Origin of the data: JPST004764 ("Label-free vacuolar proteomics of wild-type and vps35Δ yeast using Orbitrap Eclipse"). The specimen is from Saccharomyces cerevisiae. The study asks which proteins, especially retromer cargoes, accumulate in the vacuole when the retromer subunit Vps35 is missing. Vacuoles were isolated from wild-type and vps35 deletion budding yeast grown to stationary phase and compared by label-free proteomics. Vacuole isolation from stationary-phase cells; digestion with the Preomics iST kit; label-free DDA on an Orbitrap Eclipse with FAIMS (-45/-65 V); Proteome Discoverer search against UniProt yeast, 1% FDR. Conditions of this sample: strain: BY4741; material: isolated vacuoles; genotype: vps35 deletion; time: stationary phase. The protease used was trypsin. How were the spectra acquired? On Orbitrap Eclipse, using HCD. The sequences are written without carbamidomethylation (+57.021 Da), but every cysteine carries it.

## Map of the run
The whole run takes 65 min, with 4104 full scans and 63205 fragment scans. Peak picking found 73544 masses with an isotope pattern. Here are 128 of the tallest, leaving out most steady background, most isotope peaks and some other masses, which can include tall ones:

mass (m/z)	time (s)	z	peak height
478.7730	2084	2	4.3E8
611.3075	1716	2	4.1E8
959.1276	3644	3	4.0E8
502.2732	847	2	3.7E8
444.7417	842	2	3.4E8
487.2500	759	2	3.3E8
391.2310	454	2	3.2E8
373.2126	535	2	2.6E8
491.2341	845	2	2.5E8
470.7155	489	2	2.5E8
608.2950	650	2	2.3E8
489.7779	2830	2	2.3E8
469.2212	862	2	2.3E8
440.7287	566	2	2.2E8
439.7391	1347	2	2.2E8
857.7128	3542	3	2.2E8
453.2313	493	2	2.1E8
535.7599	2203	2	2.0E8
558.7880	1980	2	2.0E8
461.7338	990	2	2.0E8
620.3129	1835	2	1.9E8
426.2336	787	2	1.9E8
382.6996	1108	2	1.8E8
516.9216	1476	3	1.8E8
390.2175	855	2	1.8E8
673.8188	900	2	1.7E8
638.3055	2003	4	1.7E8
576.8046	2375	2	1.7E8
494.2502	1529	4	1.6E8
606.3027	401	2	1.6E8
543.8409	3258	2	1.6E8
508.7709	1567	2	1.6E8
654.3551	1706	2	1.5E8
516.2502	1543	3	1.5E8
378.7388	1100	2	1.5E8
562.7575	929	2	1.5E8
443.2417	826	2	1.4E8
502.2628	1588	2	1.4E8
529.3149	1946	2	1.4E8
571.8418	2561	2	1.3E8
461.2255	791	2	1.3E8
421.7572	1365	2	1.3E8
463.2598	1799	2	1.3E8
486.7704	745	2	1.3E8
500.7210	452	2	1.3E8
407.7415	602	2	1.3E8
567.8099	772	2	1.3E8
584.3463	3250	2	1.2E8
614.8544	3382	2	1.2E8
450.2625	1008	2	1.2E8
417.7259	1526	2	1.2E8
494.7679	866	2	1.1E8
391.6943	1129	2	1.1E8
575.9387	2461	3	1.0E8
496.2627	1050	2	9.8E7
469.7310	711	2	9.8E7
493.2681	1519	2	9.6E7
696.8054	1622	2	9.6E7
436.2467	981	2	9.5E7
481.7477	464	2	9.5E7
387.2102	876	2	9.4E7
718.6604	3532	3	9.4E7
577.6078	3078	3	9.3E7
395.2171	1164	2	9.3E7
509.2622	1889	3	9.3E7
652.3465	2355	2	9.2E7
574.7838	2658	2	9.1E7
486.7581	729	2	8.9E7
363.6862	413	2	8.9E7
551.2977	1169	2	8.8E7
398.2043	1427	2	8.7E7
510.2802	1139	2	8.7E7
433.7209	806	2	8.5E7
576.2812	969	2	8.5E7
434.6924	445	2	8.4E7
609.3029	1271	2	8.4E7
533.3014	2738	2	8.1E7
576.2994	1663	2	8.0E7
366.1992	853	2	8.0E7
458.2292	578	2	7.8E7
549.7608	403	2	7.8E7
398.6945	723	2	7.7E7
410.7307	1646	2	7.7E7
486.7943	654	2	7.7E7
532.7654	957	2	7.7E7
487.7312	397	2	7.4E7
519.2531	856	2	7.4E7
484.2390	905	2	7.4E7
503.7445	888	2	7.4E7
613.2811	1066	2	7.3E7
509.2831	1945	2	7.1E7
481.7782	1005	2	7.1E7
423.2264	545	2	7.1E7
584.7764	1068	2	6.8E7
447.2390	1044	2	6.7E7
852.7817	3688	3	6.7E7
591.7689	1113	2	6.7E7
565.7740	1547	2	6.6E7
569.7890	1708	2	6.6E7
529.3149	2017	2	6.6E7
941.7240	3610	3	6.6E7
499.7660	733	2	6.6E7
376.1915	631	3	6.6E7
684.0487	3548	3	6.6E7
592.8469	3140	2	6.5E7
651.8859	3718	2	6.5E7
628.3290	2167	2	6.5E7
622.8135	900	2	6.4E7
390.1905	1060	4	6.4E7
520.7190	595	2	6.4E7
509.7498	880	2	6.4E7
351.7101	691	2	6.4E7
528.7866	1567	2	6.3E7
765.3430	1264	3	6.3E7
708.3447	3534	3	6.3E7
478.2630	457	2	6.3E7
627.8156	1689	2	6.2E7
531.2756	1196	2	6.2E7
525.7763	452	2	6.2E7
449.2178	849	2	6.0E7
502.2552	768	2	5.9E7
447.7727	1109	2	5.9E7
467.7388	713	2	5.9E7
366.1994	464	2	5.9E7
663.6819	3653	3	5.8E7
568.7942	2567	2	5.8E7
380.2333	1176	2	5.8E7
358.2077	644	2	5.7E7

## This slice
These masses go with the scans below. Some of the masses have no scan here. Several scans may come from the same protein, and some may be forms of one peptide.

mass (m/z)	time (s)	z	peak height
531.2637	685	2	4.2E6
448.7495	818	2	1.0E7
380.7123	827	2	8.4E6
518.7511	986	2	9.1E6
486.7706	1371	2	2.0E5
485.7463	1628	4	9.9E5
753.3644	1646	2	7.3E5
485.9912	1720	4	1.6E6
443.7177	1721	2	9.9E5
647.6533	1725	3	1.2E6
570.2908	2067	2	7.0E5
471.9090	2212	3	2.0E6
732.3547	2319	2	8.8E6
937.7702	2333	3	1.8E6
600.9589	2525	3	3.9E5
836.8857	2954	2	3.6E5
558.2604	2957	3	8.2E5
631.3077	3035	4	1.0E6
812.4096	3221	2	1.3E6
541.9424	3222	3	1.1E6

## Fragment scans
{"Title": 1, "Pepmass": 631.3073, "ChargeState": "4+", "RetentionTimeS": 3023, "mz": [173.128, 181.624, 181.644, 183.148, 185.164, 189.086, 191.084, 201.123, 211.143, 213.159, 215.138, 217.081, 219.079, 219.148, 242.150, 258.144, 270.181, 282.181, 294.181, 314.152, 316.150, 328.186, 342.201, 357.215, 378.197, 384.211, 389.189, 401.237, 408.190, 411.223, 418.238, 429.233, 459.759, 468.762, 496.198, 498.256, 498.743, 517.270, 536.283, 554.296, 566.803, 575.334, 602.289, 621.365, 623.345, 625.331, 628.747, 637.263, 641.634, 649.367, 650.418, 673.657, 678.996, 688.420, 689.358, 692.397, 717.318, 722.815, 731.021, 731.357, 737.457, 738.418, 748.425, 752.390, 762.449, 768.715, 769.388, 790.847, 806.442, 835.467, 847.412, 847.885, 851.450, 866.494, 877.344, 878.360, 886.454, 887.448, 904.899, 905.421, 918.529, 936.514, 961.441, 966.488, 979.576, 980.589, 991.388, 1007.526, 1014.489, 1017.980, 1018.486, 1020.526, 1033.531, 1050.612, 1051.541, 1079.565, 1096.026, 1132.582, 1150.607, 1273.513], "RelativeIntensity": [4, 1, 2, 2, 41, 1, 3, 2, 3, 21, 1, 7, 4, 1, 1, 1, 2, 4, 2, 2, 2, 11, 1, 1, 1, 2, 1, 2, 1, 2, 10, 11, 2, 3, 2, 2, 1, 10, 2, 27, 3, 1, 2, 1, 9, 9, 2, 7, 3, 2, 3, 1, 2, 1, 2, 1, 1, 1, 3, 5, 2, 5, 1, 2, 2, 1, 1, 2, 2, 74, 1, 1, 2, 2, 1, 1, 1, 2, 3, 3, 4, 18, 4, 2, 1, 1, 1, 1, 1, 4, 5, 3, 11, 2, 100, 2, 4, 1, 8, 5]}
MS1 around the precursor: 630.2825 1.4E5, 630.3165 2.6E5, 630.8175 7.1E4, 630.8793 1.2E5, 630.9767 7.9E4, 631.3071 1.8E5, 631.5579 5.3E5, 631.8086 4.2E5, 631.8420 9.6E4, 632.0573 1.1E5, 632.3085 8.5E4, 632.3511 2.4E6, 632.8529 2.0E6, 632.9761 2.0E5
Rank 1: MSIGVLIDLHGLPGGANCDSHSGSK, probability 90%
From: Uncharacterized glycosyl hydrolase YBR056W (YBR056W, P38081)
Fragment assignments:
ion	m/z
a2+	191.084
b2+	219.079
b3-H2O+	314.152
y4+	378.197
b4+	389.189
y9++	496.198
y6+	602.289
y13-NH3++	628.747
y13++	637.263
y20+++	678.996
y7+	717.318
y22+++	731.021
y22+++ iso1	731.357
y23+++	768.715
y16++	790.847
y8+	877.344
y18++	904.899
y19++	961.441
y9+	991.388
y20++	1017.980
y20++ iso1	1018.486
y22++	1096.026
y13+	1273.513

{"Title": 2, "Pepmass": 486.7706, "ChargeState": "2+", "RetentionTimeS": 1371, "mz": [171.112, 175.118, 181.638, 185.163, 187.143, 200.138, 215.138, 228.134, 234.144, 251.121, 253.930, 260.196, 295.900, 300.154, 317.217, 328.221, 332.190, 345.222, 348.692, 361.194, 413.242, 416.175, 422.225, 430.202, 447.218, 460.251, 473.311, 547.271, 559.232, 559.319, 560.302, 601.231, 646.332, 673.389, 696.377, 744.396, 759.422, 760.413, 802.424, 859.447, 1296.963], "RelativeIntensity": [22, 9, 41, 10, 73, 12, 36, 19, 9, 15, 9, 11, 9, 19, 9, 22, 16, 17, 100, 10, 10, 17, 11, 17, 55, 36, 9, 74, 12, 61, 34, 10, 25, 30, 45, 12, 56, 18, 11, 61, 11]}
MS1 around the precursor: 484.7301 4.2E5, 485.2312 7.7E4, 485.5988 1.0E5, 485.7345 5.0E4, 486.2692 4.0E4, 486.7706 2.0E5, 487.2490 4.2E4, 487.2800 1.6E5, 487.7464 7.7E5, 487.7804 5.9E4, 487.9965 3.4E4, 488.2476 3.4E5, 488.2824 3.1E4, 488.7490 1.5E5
Rank 1: LGELIN[Deamidated]NAK, probability 95%
From: Uncharacterized glycosyl hydrolase YBR056W (YBR056W, P38081)
Fragment assignments:
ion	m/z
b2+	171.112
y2-H2O+	200.138
b3+	300.154
y3+	332.190
b4+	413.242
y4+	447.218
y5+	560.302
y6+	673.389
y7+	802.424
y8+	859.447

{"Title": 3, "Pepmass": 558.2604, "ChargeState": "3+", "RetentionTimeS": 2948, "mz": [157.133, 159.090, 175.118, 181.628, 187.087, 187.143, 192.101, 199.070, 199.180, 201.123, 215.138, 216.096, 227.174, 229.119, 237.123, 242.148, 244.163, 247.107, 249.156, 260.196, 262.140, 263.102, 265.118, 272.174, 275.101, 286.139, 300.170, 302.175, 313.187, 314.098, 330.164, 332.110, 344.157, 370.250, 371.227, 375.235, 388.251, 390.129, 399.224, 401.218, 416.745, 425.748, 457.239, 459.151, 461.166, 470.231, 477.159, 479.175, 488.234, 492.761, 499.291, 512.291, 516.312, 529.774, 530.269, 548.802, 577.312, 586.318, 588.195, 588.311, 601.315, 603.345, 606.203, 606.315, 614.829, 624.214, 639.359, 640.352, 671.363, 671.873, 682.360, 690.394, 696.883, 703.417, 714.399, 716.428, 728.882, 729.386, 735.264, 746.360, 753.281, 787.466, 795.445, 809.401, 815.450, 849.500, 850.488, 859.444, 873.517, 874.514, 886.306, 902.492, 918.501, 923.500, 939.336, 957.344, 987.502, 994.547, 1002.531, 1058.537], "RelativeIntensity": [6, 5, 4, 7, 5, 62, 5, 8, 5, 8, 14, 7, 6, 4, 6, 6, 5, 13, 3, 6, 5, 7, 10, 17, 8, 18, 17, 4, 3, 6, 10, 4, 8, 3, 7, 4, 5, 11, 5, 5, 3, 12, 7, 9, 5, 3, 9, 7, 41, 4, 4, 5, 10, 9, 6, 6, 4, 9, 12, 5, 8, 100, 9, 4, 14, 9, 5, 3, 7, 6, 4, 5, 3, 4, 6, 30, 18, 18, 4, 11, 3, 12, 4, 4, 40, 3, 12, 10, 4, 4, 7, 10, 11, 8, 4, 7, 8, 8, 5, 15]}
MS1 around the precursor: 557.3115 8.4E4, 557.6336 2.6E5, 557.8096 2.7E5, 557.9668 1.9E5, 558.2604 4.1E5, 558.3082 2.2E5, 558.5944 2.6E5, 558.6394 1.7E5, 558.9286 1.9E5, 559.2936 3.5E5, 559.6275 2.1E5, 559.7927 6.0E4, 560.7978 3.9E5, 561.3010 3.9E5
Rank 1: EYDSEFDAISQQLK, probability 99%
From: Uncharacterized glycosyl hydrolase YBR056W (YBR056W, P38081)
Fragment assignments:
ion	m/z
y2+	260.196
a2+	265.118
b2-H2O+	275.101
y5++	302.175
int. DSE-H2O	314.098
int. DSE	332.110
int. SQQ	344.157
y3-NH3+	371.227
y3+	388.251
b3-H2O+	390.129
int. ISQQ	457.239
b4-H2O+	477.159
int. DSEF	479.175
y4-NH3+	499.291
y4+	516.312
y5-NH3+	586.318
y5+	603.345
b5-H2O+	606.203
b5+	624.214
y6+	716.428
y7+	787.466
b7+	886.306
y8+	902.492
b8-H2O+	939.336
b8+	957.344

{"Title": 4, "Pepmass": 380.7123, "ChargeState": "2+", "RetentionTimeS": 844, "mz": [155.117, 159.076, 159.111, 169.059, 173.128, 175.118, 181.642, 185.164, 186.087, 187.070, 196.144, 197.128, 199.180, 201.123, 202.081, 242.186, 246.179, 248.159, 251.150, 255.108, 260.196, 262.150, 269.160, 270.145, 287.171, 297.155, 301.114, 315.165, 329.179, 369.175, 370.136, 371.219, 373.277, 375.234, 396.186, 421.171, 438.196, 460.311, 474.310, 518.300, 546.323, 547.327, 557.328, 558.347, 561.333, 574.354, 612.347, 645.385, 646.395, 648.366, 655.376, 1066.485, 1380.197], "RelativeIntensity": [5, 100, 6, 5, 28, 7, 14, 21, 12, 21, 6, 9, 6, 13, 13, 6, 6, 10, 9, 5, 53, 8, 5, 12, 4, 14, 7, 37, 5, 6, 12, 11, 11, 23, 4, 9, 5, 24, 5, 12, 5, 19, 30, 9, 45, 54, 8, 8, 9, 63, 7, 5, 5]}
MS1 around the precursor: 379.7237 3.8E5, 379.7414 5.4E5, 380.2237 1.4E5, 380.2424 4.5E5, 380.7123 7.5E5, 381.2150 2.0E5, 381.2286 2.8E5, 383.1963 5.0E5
Rank 1: DANSIIK, probability 99%
From: Uncharacterized glycosyl hydrolase YBR056W (YBR056W, P38081)
Fragment assignments:
ion	m/z
a2+	159.076
b2-H2O+	169.059
b2+	187.070
y2-H2O+	242.186
y2+	260.196
int. NSI-H2O	297.155
b3+	301.114
int. NSI	315.165
b4-H2O+	370.136
y3+	373.277
y4+	460.311
y5-NH3+	557.328
y5+	574.354
y6+	645.385

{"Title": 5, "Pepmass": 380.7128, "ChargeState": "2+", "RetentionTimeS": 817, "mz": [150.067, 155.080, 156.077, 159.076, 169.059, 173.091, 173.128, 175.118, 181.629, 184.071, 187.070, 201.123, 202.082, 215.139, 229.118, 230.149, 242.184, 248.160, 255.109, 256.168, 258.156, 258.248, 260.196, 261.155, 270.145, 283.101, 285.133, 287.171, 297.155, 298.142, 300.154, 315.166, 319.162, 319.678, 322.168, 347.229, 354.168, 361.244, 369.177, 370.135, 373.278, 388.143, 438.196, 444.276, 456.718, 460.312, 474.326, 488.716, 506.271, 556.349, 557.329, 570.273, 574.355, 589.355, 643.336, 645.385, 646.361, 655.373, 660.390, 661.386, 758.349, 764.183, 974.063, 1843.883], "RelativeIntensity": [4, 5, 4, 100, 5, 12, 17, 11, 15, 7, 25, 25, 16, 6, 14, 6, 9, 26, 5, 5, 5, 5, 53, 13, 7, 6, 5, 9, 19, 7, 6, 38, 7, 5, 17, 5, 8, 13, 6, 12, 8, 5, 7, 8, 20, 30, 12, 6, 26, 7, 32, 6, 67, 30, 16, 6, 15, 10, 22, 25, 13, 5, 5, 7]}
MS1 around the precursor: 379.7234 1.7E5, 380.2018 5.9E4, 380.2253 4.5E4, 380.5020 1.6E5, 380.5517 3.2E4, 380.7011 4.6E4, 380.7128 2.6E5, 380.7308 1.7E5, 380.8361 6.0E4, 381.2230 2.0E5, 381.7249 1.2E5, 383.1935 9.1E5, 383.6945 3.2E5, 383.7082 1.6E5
Same precursor as scan 4 and at about the same time. The peaks in common include that scan's b2+, y2+, y3+, y4+, y5+ and y6+.
Rank 1: DANSIIK, probability 99%
From: Uncharacterized glycosyl hydrolase YBR056W (YBR056W, P38081)
Fragment assignments:
ion	m/z
a2+	159.076
b2-H2O+	169.059
b2+	187.070
y2-H2O+	242.184
y2+	260.196
b3-H2O+	283.101
int. NSI-H2O	297.155
int. NSI	315.166
b4-H2O+	370.135
y3+	373.278
b4+	388.143
y4+	460.312
y5-H2O+	556.349
y5-NH3+	557.329
y5+	574.355
y6+	645.385

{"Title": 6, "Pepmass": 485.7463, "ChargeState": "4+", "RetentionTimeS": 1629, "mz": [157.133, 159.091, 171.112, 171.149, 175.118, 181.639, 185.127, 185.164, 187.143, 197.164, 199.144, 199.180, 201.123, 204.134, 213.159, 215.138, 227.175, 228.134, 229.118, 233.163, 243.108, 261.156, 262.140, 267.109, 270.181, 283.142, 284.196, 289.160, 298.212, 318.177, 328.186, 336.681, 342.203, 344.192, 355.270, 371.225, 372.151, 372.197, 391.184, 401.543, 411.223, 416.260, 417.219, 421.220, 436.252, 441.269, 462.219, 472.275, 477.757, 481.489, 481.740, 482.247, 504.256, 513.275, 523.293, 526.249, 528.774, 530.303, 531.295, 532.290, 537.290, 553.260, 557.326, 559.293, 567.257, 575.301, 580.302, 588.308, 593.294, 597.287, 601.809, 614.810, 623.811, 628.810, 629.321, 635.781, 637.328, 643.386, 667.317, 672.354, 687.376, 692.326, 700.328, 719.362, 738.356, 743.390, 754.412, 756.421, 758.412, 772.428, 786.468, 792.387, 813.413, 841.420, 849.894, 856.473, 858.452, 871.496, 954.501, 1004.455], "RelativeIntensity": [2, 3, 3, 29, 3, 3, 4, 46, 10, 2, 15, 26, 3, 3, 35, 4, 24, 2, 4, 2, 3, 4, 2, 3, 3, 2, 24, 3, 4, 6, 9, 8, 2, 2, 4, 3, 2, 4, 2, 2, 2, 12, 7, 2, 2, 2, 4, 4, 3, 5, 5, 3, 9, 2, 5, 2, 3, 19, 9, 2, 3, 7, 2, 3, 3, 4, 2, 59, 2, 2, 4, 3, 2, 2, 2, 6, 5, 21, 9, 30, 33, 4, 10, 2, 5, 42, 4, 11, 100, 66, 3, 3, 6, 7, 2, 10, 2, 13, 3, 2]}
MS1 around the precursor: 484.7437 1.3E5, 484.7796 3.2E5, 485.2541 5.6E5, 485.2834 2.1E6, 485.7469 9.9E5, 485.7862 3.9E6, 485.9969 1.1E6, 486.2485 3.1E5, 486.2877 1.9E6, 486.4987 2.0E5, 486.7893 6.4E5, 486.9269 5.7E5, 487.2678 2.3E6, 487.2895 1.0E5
Rank 1: KIDSIIHEHEAYWNGK, probability 90%
From: Uncharacterized glycosyl hydrolase YBR056W (YBR056W, P38081)
Fragment assignments:
ion	m/z
immonium W	159.091
y2+	204.134
y3+	318.177
b10+++	401.543
p-NH3++++	481.489
p-NH3++++ iso1	481.740
y4+	504.256
b9-NH3++	528.774
b9++	537.290
b5+	557.326
y9++	567.257
b10-NH3++	593.294
b10++	601.809
b11-NH3++	628.810
y10++	635.781
b11++	637.328
y5+	667.317
y11++	692.326
y6+	738.356
y13++	792.387
y14++	849.894
y8+	1004.455

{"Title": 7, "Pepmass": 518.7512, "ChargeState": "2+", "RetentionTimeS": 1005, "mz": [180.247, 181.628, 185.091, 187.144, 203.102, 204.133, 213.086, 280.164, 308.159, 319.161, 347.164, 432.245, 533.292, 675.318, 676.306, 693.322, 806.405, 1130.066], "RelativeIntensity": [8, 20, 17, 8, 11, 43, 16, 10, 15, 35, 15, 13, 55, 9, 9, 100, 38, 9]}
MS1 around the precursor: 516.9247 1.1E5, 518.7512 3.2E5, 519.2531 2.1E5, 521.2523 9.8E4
Rank 1: ETICTIDGK, probability 99%
From: Uncharacterized glycosyl hydrolase YBR056W (YBR056W, P38081)
Fragment assignments:
ion	m/z
a2+	203.102
y2+	204.133
b2-H2O+	213.086
y3+	319.161
y6++	347.164
y4+	432.245
y5+	533.292
y6-H2O+	675.318
y6+	693.322
y7+	806.405

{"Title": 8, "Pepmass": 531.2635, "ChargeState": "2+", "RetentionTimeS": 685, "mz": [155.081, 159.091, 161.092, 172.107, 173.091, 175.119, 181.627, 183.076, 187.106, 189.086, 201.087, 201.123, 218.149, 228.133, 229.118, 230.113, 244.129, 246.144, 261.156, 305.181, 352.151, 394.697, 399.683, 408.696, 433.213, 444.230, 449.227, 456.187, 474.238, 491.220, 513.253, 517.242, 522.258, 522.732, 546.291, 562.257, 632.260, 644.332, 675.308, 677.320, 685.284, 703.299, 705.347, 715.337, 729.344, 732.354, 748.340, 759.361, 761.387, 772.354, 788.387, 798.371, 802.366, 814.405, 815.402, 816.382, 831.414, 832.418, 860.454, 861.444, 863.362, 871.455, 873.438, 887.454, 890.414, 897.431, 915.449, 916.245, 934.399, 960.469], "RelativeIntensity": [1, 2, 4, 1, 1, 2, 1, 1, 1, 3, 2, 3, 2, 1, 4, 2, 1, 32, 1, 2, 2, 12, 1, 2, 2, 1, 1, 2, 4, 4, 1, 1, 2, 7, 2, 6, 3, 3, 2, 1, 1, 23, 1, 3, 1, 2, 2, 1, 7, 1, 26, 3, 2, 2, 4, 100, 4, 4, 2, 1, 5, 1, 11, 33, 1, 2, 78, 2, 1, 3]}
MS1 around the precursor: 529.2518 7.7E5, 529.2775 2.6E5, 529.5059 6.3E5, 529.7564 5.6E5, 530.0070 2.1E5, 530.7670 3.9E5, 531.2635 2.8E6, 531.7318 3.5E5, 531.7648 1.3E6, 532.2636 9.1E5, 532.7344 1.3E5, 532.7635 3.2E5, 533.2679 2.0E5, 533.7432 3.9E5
Rank 1: TSGDRDAIVQ, probability 99%
From: Uncharacterized glycosyl hydrolase YBR056W (YBR056W, P38081)
Fragment assignments:
ion	m/z
a2+	161.092
b2+	189.086
y2-H2O+	228.133
y2-NH3+	229.118
y2+	246.144
b7++	352.151
b8++	408.696
b9-H2O++	449.227
b5+	517.242
p-H2O++	522.258
b6+	632.260
a7+	675.308
b7-H2O+	685.284
b7+	703.299
a8+	788.387
b8-H2O+	798.371
b8+	816.382
y8+	873.438
a9+	887.454
b9-H2O+	897.431
b9+	915.449
y9+	960.469

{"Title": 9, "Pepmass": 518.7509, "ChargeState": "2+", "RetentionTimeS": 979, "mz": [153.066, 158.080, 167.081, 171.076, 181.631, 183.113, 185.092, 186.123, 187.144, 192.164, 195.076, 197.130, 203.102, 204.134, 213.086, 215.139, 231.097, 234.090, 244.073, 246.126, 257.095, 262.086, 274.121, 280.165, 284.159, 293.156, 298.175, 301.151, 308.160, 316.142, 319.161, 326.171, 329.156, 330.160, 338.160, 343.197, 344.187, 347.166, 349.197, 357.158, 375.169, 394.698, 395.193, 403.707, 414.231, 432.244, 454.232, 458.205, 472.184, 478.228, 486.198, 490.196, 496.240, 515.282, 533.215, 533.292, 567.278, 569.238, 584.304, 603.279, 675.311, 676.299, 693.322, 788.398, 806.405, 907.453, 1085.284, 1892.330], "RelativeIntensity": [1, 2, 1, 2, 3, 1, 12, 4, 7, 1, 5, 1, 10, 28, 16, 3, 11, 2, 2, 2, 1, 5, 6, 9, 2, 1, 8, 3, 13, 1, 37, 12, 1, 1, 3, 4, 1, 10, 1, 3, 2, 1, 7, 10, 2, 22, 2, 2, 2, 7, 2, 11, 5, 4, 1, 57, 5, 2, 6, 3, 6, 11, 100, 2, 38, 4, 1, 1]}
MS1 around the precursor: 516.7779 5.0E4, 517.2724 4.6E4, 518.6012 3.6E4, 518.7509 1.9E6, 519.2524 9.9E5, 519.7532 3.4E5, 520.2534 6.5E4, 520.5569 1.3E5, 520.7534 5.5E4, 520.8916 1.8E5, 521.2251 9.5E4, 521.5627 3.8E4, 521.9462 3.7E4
The same precursor as scan 7 and at about the same time. The peaks in common include scan 7's y2+, y3+, y4+, y5+, y6+, y6++ and y7+.
Rank 1: ETICTIDGK, probability 99%
From: Uncharacterized glycosyl hydrolase YBR056W (YBR056W, P38081)
Fragment assignments:
ion	m/z
y2-H2O+	186.123
int. TI-CO	187.144
int. TI-H2O	197.130
a2+	203.102
y2+	204.134
b2-H2O+	213.086
int. TI	215.139
b2+	231.097
int. CT-CO	234.090
int. CT-H2O	244.073
int. IC-CO	246.126
int. CT	262.086
int. IC	274.121
y3-H2O+	301.151
y3+	319.161
b3-H2O+	326.171
y6-H2O++	338.160
y6++	347.166
int. TIC-H2O	357.158
int. TIC	375.169
y7-H2O++	394.698
y7-NH3++	395.193
y7++	403.707
y4-H2O+	414.231
y4+	432.244
y8++	454.232
b4-H2O+	486.198
int. CTID	490.196
y5-H2O+	515.282
y5+	533.292
y6-H2O+	675.311
y6-NH3+	676.299
y6+	693.322
y7-H2O+	788.398
y7+	806.405
y8+	907.453

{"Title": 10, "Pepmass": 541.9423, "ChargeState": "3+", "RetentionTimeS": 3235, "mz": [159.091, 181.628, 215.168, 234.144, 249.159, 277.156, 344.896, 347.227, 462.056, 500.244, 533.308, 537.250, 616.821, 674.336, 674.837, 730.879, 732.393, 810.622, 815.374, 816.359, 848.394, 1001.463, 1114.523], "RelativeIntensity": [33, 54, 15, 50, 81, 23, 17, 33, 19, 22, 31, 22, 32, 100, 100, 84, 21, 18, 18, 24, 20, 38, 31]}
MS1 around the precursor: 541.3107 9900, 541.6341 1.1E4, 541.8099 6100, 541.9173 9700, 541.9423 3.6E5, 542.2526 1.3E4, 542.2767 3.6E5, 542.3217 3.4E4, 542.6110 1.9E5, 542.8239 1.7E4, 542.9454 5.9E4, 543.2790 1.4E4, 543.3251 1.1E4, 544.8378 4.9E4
Rank 1: YIDRIDWEWLSK, probability 98%
From: Uncharacterized glycosyl hydrolase YBR056W (YBR056W, P38081)
Fragment assignments:
ion	m/z
immonium W	159.091
y2+	234.144
a2+	249.159
b2+	277.156
y3+	347.227
int. DRID	500.244
y4+	533.308
b8-H2O++	537.250
y9++	616.821
y10++	674.336
y10++ iso1	674.837
y11++	730.879

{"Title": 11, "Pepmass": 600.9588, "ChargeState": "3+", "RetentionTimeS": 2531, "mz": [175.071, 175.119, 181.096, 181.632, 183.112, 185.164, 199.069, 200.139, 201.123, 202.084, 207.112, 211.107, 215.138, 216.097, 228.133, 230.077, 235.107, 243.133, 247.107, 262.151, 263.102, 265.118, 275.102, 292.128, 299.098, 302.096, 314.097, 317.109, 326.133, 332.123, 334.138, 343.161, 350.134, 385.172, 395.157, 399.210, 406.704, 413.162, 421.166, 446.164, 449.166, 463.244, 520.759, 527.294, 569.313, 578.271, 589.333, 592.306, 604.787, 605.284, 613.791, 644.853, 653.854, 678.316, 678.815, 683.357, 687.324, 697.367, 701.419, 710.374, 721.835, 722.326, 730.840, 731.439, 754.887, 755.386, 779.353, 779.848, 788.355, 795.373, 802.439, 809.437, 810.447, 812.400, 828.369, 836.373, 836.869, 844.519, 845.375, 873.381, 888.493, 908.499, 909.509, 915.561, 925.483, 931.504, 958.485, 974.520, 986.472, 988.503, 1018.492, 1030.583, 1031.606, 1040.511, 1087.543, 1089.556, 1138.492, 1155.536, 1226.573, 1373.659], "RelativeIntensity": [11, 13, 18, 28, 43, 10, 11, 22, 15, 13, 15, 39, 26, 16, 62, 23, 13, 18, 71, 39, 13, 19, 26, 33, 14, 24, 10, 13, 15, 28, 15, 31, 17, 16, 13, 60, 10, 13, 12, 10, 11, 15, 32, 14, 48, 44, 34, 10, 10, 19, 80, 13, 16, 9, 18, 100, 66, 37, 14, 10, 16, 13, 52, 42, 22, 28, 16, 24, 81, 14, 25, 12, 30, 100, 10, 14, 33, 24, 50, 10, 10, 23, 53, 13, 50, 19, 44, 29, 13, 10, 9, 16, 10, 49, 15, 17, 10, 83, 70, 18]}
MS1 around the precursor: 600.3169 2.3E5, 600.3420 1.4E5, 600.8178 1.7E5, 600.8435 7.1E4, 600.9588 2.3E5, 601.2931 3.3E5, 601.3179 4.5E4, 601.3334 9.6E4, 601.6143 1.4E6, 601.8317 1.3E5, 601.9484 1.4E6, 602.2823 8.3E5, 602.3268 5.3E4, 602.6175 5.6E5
Against scan 3, this peptide measures about 128.10 Da heavier. Shifted by that mass: that scan's y5+ to 731.439 (y6+ here), y6+ to 844.519 (y7+ here), y7+ to 915.561 (y8+ here), y8+ to 1030.583 (y9+ here).
Rank 1: EYDSEFDAISQQLKK, probability 90%
From: Uncharacterized glycosyl hydrolase YBR056W (YBR056W, P38081)
Fragment assignments:
ion	m/z
a2+	265.118
b2-H2O+	275.102
y10++	589.333
y11-H2O++	644.853
y11++	653.854
y12++	697.367
y6+	731.439
y13++	754.887
y13++ iso1	755.386
y7+	844.519
y8+	915.561
y9+	1030.583
Probable second peptide in the scan: LNDSFADDLENGLHSR (3+), giving y1+ 175.119, b2+ 228.133, y2+ 262.151, b3+ 343.161, y3+ 399.210, y5+ 569.313, y6+ 683.357, y7+ 812.400, y8+ 925.483, y9+ 1040.511, y10+ 1155.536, y11+ 1226.573

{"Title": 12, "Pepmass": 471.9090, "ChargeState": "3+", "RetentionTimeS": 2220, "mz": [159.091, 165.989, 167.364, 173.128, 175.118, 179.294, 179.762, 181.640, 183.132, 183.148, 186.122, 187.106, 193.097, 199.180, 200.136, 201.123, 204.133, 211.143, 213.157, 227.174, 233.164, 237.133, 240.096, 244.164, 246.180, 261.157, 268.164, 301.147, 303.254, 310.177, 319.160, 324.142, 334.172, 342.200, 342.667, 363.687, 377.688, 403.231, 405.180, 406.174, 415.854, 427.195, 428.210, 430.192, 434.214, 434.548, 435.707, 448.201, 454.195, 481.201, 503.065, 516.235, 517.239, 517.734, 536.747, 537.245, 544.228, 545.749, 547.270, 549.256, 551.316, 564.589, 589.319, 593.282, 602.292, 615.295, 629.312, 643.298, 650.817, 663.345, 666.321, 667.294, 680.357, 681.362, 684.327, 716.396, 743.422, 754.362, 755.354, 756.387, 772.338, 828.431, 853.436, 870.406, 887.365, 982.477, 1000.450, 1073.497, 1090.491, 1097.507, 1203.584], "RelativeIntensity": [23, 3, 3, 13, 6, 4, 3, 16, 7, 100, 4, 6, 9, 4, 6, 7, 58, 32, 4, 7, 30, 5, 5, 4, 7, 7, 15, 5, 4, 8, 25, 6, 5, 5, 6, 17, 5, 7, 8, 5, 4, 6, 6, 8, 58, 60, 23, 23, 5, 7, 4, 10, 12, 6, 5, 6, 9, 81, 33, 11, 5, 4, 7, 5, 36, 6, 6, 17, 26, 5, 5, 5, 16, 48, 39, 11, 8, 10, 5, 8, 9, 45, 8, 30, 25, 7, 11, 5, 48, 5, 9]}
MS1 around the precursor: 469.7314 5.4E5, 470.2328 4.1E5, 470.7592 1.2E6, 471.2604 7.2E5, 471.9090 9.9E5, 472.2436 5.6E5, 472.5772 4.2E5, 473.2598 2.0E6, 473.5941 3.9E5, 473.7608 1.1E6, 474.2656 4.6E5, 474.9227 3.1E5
Rank 1: IPIGYWHVEDGK, probability 99%
From: Uncharacterized glycosyl hydrolase YBR056W (YBR056W, P38081)
Fragment assignments:
ion	m/z
immonium W	159.091
a2+	183.148
y2-H2O+	186.122
y2-NH3+	187.106
y2+	204.133
b2+	211.143
int. HV	237.133
int. PIG	268.164
y3-H2O+	301.147
y3+	319.160
int. WH	324.142
int. IGY	334.172
y6++	342.667
y7-NH3++	427.195
y4-H2O+	430.192
y11+++	434.214
y11+++ iso1	434.548
y7++	435.707
y4+	448.201
int. HVED	481.201
y8++	517.239
y9-H2O++	536.747
y9-H2O++ iso1	537.245
int. GYWH	544.228
y9++	545.749
y5+	547.270
y10-H2O++	593.282
y10++	602.292
y11++	650.817
y6-H2O+	666.321
y6+	684.327
int. PIGYWH	754.362
y7+	870.406
y9+	1090.491
y10+	1203.584

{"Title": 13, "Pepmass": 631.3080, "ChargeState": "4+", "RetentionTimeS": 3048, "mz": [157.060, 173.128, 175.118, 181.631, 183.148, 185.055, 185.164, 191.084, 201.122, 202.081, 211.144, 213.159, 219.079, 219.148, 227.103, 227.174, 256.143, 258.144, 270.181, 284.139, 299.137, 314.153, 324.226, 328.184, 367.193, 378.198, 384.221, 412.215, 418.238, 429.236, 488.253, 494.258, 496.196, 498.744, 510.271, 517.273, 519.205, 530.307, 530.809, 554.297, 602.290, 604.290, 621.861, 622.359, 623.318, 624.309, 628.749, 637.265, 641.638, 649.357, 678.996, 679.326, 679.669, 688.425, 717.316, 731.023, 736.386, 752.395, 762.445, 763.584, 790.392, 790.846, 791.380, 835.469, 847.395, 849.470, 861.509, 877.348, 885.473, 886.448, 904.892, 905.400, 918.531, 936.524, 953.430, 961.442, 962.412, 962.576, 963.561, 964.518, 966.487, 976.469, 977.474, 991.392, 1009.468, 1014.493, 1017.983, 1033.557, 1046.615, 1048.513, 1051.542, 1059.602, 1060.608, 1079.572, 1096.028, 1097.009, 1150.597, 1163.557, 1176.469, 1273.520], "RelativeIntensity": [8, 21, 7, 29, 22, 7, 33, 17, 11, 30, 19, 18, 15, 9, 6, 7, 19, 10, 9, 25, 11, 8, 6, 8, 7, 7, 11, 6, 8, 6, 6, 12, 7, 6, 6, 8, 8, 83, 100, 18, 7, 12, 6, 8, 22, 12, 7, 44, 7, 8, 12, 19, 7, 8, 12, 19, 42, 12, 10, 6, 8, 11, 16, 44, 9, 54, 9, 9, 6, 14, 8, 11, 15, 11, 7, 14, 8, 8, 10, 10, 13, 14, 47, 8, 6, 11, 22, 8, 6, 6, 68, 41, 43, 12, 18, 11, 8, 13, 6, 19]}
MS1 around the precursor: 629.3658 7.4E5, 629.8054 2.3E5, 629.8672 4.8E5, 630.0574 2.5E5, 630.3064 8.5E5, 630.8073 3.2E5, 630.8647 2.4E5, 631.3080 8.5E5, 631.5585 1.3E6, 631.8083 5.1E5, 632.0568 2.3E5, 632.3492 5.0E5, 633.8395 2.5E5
Same precursor as scan 1 and at about the same time. The peaks in common include that scan's y13++, y16++, y18++, y19++, y20++, y20+++, y22++ and y22+++.
Rank 1: MSIGVLIDLHGLPGGANCDSHSGSK, probability 99%
From: Uncharacterized glycosyl hydrolase YBR056W (YBR056W, P38081)
Fragment assignments:
ion	m/z
a2+	191.084
b2+	219.079
b3-H2O+	314.153
y4+	378.198
b5+	488.253
y9++	496.196
y6+	602.290
y13-NH3++	628.749
y13++	637.265
y20+++	678.996
y20+++ iso1	679.326
y7+	717.316
y22+++	731.023
y16++	790.846
y17++	847.395
y8+	877.348
y18++	904.892
y18++ iso1	905.400
y19++	961.442
y9+	991.392
y20-NH3++	1009.468
y20++	1017.983
y22++	1096.028
y12+	1176.469
y13+	1273.520
Probable second peptide in the scan: SNPLLLEFAEK (2+), giving b2+ 202.081, b3+ 299.137, y4+ 494.258, y6+ 736.386, y7+ 849.470, y9+ 1059.602

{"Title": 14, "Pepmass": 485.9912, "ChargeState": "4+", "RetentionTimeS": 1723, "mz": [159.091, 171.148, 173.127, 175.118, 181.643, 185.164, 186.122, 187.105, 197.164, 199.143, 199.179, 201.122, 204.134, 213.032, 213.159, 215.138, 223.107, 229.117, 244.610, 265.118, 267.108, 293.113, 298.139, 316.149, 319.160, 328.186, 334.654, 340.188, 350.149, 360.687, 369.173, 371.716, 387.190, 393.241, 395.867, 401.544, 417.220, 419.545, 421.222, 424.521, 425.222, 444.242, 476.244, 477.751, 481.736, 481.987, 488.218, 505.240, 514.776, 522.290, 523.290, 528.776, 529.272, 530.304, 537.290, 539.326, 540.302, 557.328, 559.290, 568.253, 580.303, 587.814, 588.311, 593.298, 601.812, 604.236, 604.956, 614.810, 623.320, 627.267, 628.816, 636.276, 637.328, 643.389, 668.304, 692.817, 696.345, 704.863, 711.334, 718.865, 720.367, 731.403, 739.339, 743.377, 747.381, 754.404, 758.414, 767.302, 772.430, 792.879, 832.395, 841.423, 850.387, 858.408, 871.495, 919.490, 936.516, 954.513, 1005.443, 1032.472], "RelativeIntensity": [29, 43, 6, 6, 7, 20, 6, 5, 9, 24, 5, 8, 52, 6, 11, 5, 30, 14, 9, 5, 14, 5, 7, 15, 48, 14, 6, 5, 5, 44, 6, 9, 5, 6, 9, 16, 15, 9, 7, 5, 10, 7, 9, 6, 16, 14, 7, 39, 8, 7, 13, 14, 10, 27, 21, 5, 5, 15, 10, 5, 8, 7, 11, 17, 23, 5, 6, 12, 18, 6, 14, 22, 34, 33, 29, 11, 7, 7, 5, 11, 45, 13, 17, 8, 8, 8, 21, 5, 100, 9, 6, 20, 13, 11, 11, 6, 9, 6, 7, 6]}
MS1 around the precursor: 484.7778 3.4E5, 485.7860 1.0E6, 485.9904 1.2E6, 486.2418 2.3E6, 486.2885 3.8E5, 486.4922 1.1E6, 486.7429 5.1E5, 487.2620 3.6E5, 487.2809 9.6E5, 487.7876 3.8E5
Against scan 6, this peptide measures about 0.98 Da heavier. The peaks in common include scan 6's b5+, b9++, b10++, b10+++, b11++ and y2+. Shifted by that mass: that scan's y3+ to 319.160, y4+ to 505.240, y5+ to 668.304, y6+ to 739.339, y8+ to 1005.443.
Rank 1: KIDSIIHEHEAYWN[Deamidated]GK, probability 99%
From: Uncharacterized glycosyl hydrolase YBR056W (YBR056W, P38081)
Fragment assignments:
ion	m/z
immonium W	159.091
y2-H2O+	186.122
y2-NH3+	187.105
y2+	204.134
y4-NH3++	244.610
int. IDS-H2O	298.139
int. IDS	316.149
y3+	319.160
y5++	334.654
b3-NH3+	340.188
b10+++	401.544
y10+++	424.521
b11+++	425.222
b4+	444.242
p-NH3++++	481.736
p-NH3++++ iso1	481.987
y4-NH3+	488.218
y4+	505.240
b9-NH3++	528.776
b9++	537.290
b5-NH3+	540.302
b5+	557.328
b10-NH3++	593.298
b10++	601.812
y15+++	604.956
y10-H2O++	627.267
b11-NH3++	628.816
y10++	636.276
b11++	637.328
y5+	668.304
y11++	692.817
b12++	718.865
y6+	739.339
y13++	792.879
y14++	850.387
b8-NH3+	919.490
b8+	936.516
y8+	1005.443

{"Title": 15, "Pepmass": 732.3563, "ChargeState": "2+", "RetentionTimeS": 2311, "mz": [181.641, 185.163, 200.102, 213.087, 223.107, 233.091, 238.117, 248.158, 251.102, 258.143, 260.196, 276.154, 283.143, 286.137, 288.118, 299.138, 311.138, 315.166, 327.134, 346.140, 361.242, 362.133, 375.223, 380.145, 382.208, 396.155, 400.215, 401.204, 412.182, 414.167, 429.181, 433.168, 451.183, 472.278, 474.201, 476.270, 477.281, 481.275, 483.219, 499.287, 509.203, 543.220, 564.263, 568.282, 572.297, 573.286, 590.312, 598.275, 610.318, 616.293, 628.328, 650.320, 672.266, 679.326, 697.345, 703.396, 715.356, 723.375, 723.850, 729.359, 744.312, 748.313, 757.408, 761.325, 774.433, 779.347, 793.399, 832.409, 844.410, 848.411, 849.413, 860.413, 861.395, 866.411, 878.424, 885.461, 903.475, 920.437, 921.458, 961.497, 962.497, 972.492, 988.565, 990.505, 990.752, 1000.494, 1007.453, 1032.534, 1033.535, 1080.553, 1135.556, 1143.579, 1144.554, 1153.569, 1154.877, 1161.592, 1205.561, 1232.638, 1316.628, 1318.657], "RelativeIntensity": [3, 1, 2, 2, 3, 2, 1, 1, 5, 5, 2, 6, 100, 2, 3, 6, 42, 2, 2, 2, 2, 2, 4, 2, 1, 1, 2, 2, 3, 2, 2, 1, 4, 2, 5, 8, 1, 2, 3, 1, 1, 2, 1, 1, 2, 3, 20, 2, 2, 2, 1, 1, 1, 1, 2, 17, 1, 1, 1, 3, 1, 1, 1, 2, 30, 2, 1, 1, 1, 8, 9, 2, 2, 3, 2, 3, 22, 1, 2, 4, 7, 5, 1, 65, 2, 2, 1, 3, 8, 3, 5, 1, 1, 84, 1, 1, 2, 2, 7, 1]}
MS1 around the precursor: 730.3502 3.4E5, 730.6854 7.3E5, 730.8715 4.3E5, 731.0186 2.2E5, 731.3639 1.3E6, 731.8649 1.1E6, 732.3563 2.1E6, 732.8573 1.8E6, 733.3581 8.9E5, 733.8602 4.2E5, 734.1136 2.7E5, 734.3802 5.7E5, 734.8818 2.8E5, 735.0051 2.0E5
Rank 1: FYYSEAINTVEK, probability 99%
From: Uncharacterized glycosyl hydrolase YBR056W (YBR056W, P38081)
Fragment assignments:
ion	m/z
int. YS-CO	223.107
int. YS-H2O	233.091
int. YS	251.102
y2-H2O+	258.143
y2+	276.154
a2+	283.143
int. SEA	288.118
int. YY-CO	299.138
b2+	311.138
int. NTV	315.166
int. YY	327.134
int. YSE-H2O	362.133
y3+	375.223
int. YSE	380.145
int. YYS-H2O	396.155
int. AINT	400.215
int. SEAI	401.204
int. YYS	414.167
int. YSEA	451.183
b3+	474.201
y4+	476.270
b4-H2O+	543.220
y10-H2O++	568.282
y5-H2O+	572.297
y5-NH3+	573.286
y5+	590.312
b5-H2O+	672.266
y6+	703.396
y7-NH3+	757.408
y7+	774.433
y8-H2O+	885.461
y8+	903.475
y9-H2O+	972.492
y9+	990.505
y10-H2O+	1135.556
y10+	1153.569
y11+	1316.628

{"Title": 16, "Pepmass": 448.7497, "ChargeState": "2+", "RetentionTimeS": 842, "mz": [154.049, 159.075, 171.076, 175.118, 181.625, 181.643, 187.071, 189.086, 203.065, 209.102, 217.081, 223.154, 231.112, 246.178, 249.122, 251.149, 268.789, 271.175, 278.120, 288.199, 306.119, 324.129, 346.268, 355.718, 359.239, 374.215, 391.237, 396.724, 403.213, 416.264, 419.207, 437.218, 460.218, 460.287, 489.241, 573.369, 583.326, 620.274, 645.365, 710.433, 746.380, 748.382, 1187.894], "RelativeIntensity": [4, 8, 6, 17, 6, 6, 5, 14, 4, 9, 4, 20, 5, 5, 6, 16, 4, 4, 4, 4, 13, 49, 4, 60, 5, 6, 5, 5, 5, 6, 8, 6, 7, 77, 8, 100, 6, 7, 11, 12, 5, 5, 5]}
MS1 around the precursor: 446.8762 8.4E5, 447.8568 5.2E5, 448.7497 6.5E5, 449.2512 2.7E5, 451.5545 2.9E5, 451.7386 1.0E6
Rank 1: DAHITALR, probability 99%
From: Uncharacterized glycosyl hydrolase YBR056W (YBR056W, P38081)
Fragment assignments:
ion	m/z
a2+	159.075
y1+	175.118
b2+	187.071
int. AH	209.102
int. HI-CO	223.154
int. HI	251.149
y2-NH3+	271.175
y2+	288.199
b3-H2O+	306.119
b3+	324.129
y6++	355.718
y3+	359.239
y7++	391.237
b4-H2O+	419.207
y4+	460.287
y5+	573.369
y6+	710.433

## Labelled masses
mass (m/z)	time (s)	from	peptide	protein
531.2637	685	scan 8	TSGDRDAIVQ	YBR056W
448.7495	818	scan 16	DAHITALR	YBR056W
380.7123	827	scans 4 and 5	DANSIIK	YBR056W
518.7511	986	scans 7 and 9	ETICTIDGK	YBR056W
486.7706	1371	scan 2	LGELIN[Deamidated]NAK	YBR056W
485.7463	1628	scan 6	KIDSIIHEHEAYWNGK	YBR056W
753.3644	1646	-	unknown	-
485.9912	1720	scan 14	KIDSIIHEHEAYWN[Deamidated]GK	YBR056W
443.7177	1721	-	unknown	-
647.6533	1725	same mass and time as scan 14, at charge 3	KIDSIIHEHEAYWN[Deamidated]GK	YBR056W
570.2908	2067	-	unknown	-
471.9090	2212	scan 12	IPIGYWHVEDGK	YBR056W
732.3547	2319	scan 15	FYYSEAINTVEK	YBR056W
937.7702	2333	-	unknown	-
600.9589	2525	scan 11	EYDSEFDAISQQLKK	YBR056W
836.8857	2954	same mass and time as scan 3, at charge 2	EYDSEFDAISQQLK	YBR056W
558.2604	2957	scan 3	EYDSEFDAISQQLK	YBR056W
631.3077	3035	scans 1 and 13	MSIGVLIDLHGLPGGANCDSHSGSK	YBR056W
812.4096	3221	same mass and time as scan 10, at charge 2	YIDRIDWEWLSK	YBR056W
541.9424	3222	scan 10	YIDRIDWEWLSK	YBR056W

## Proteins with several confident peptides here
- Scans 1, 2, 3, 4, 5, 6, 7, 8, 9, 10, 11, 12, 13, 14, 15 and 16: 12 peptides of Uncharacterized glycosyl hydrolase YBR056W (YBR056W, P38081). These scans cover residues 65-88, 105-136, 159-167, 169-193, 248-259, 308-314, 346-355 and 414-429 of its 501 residues.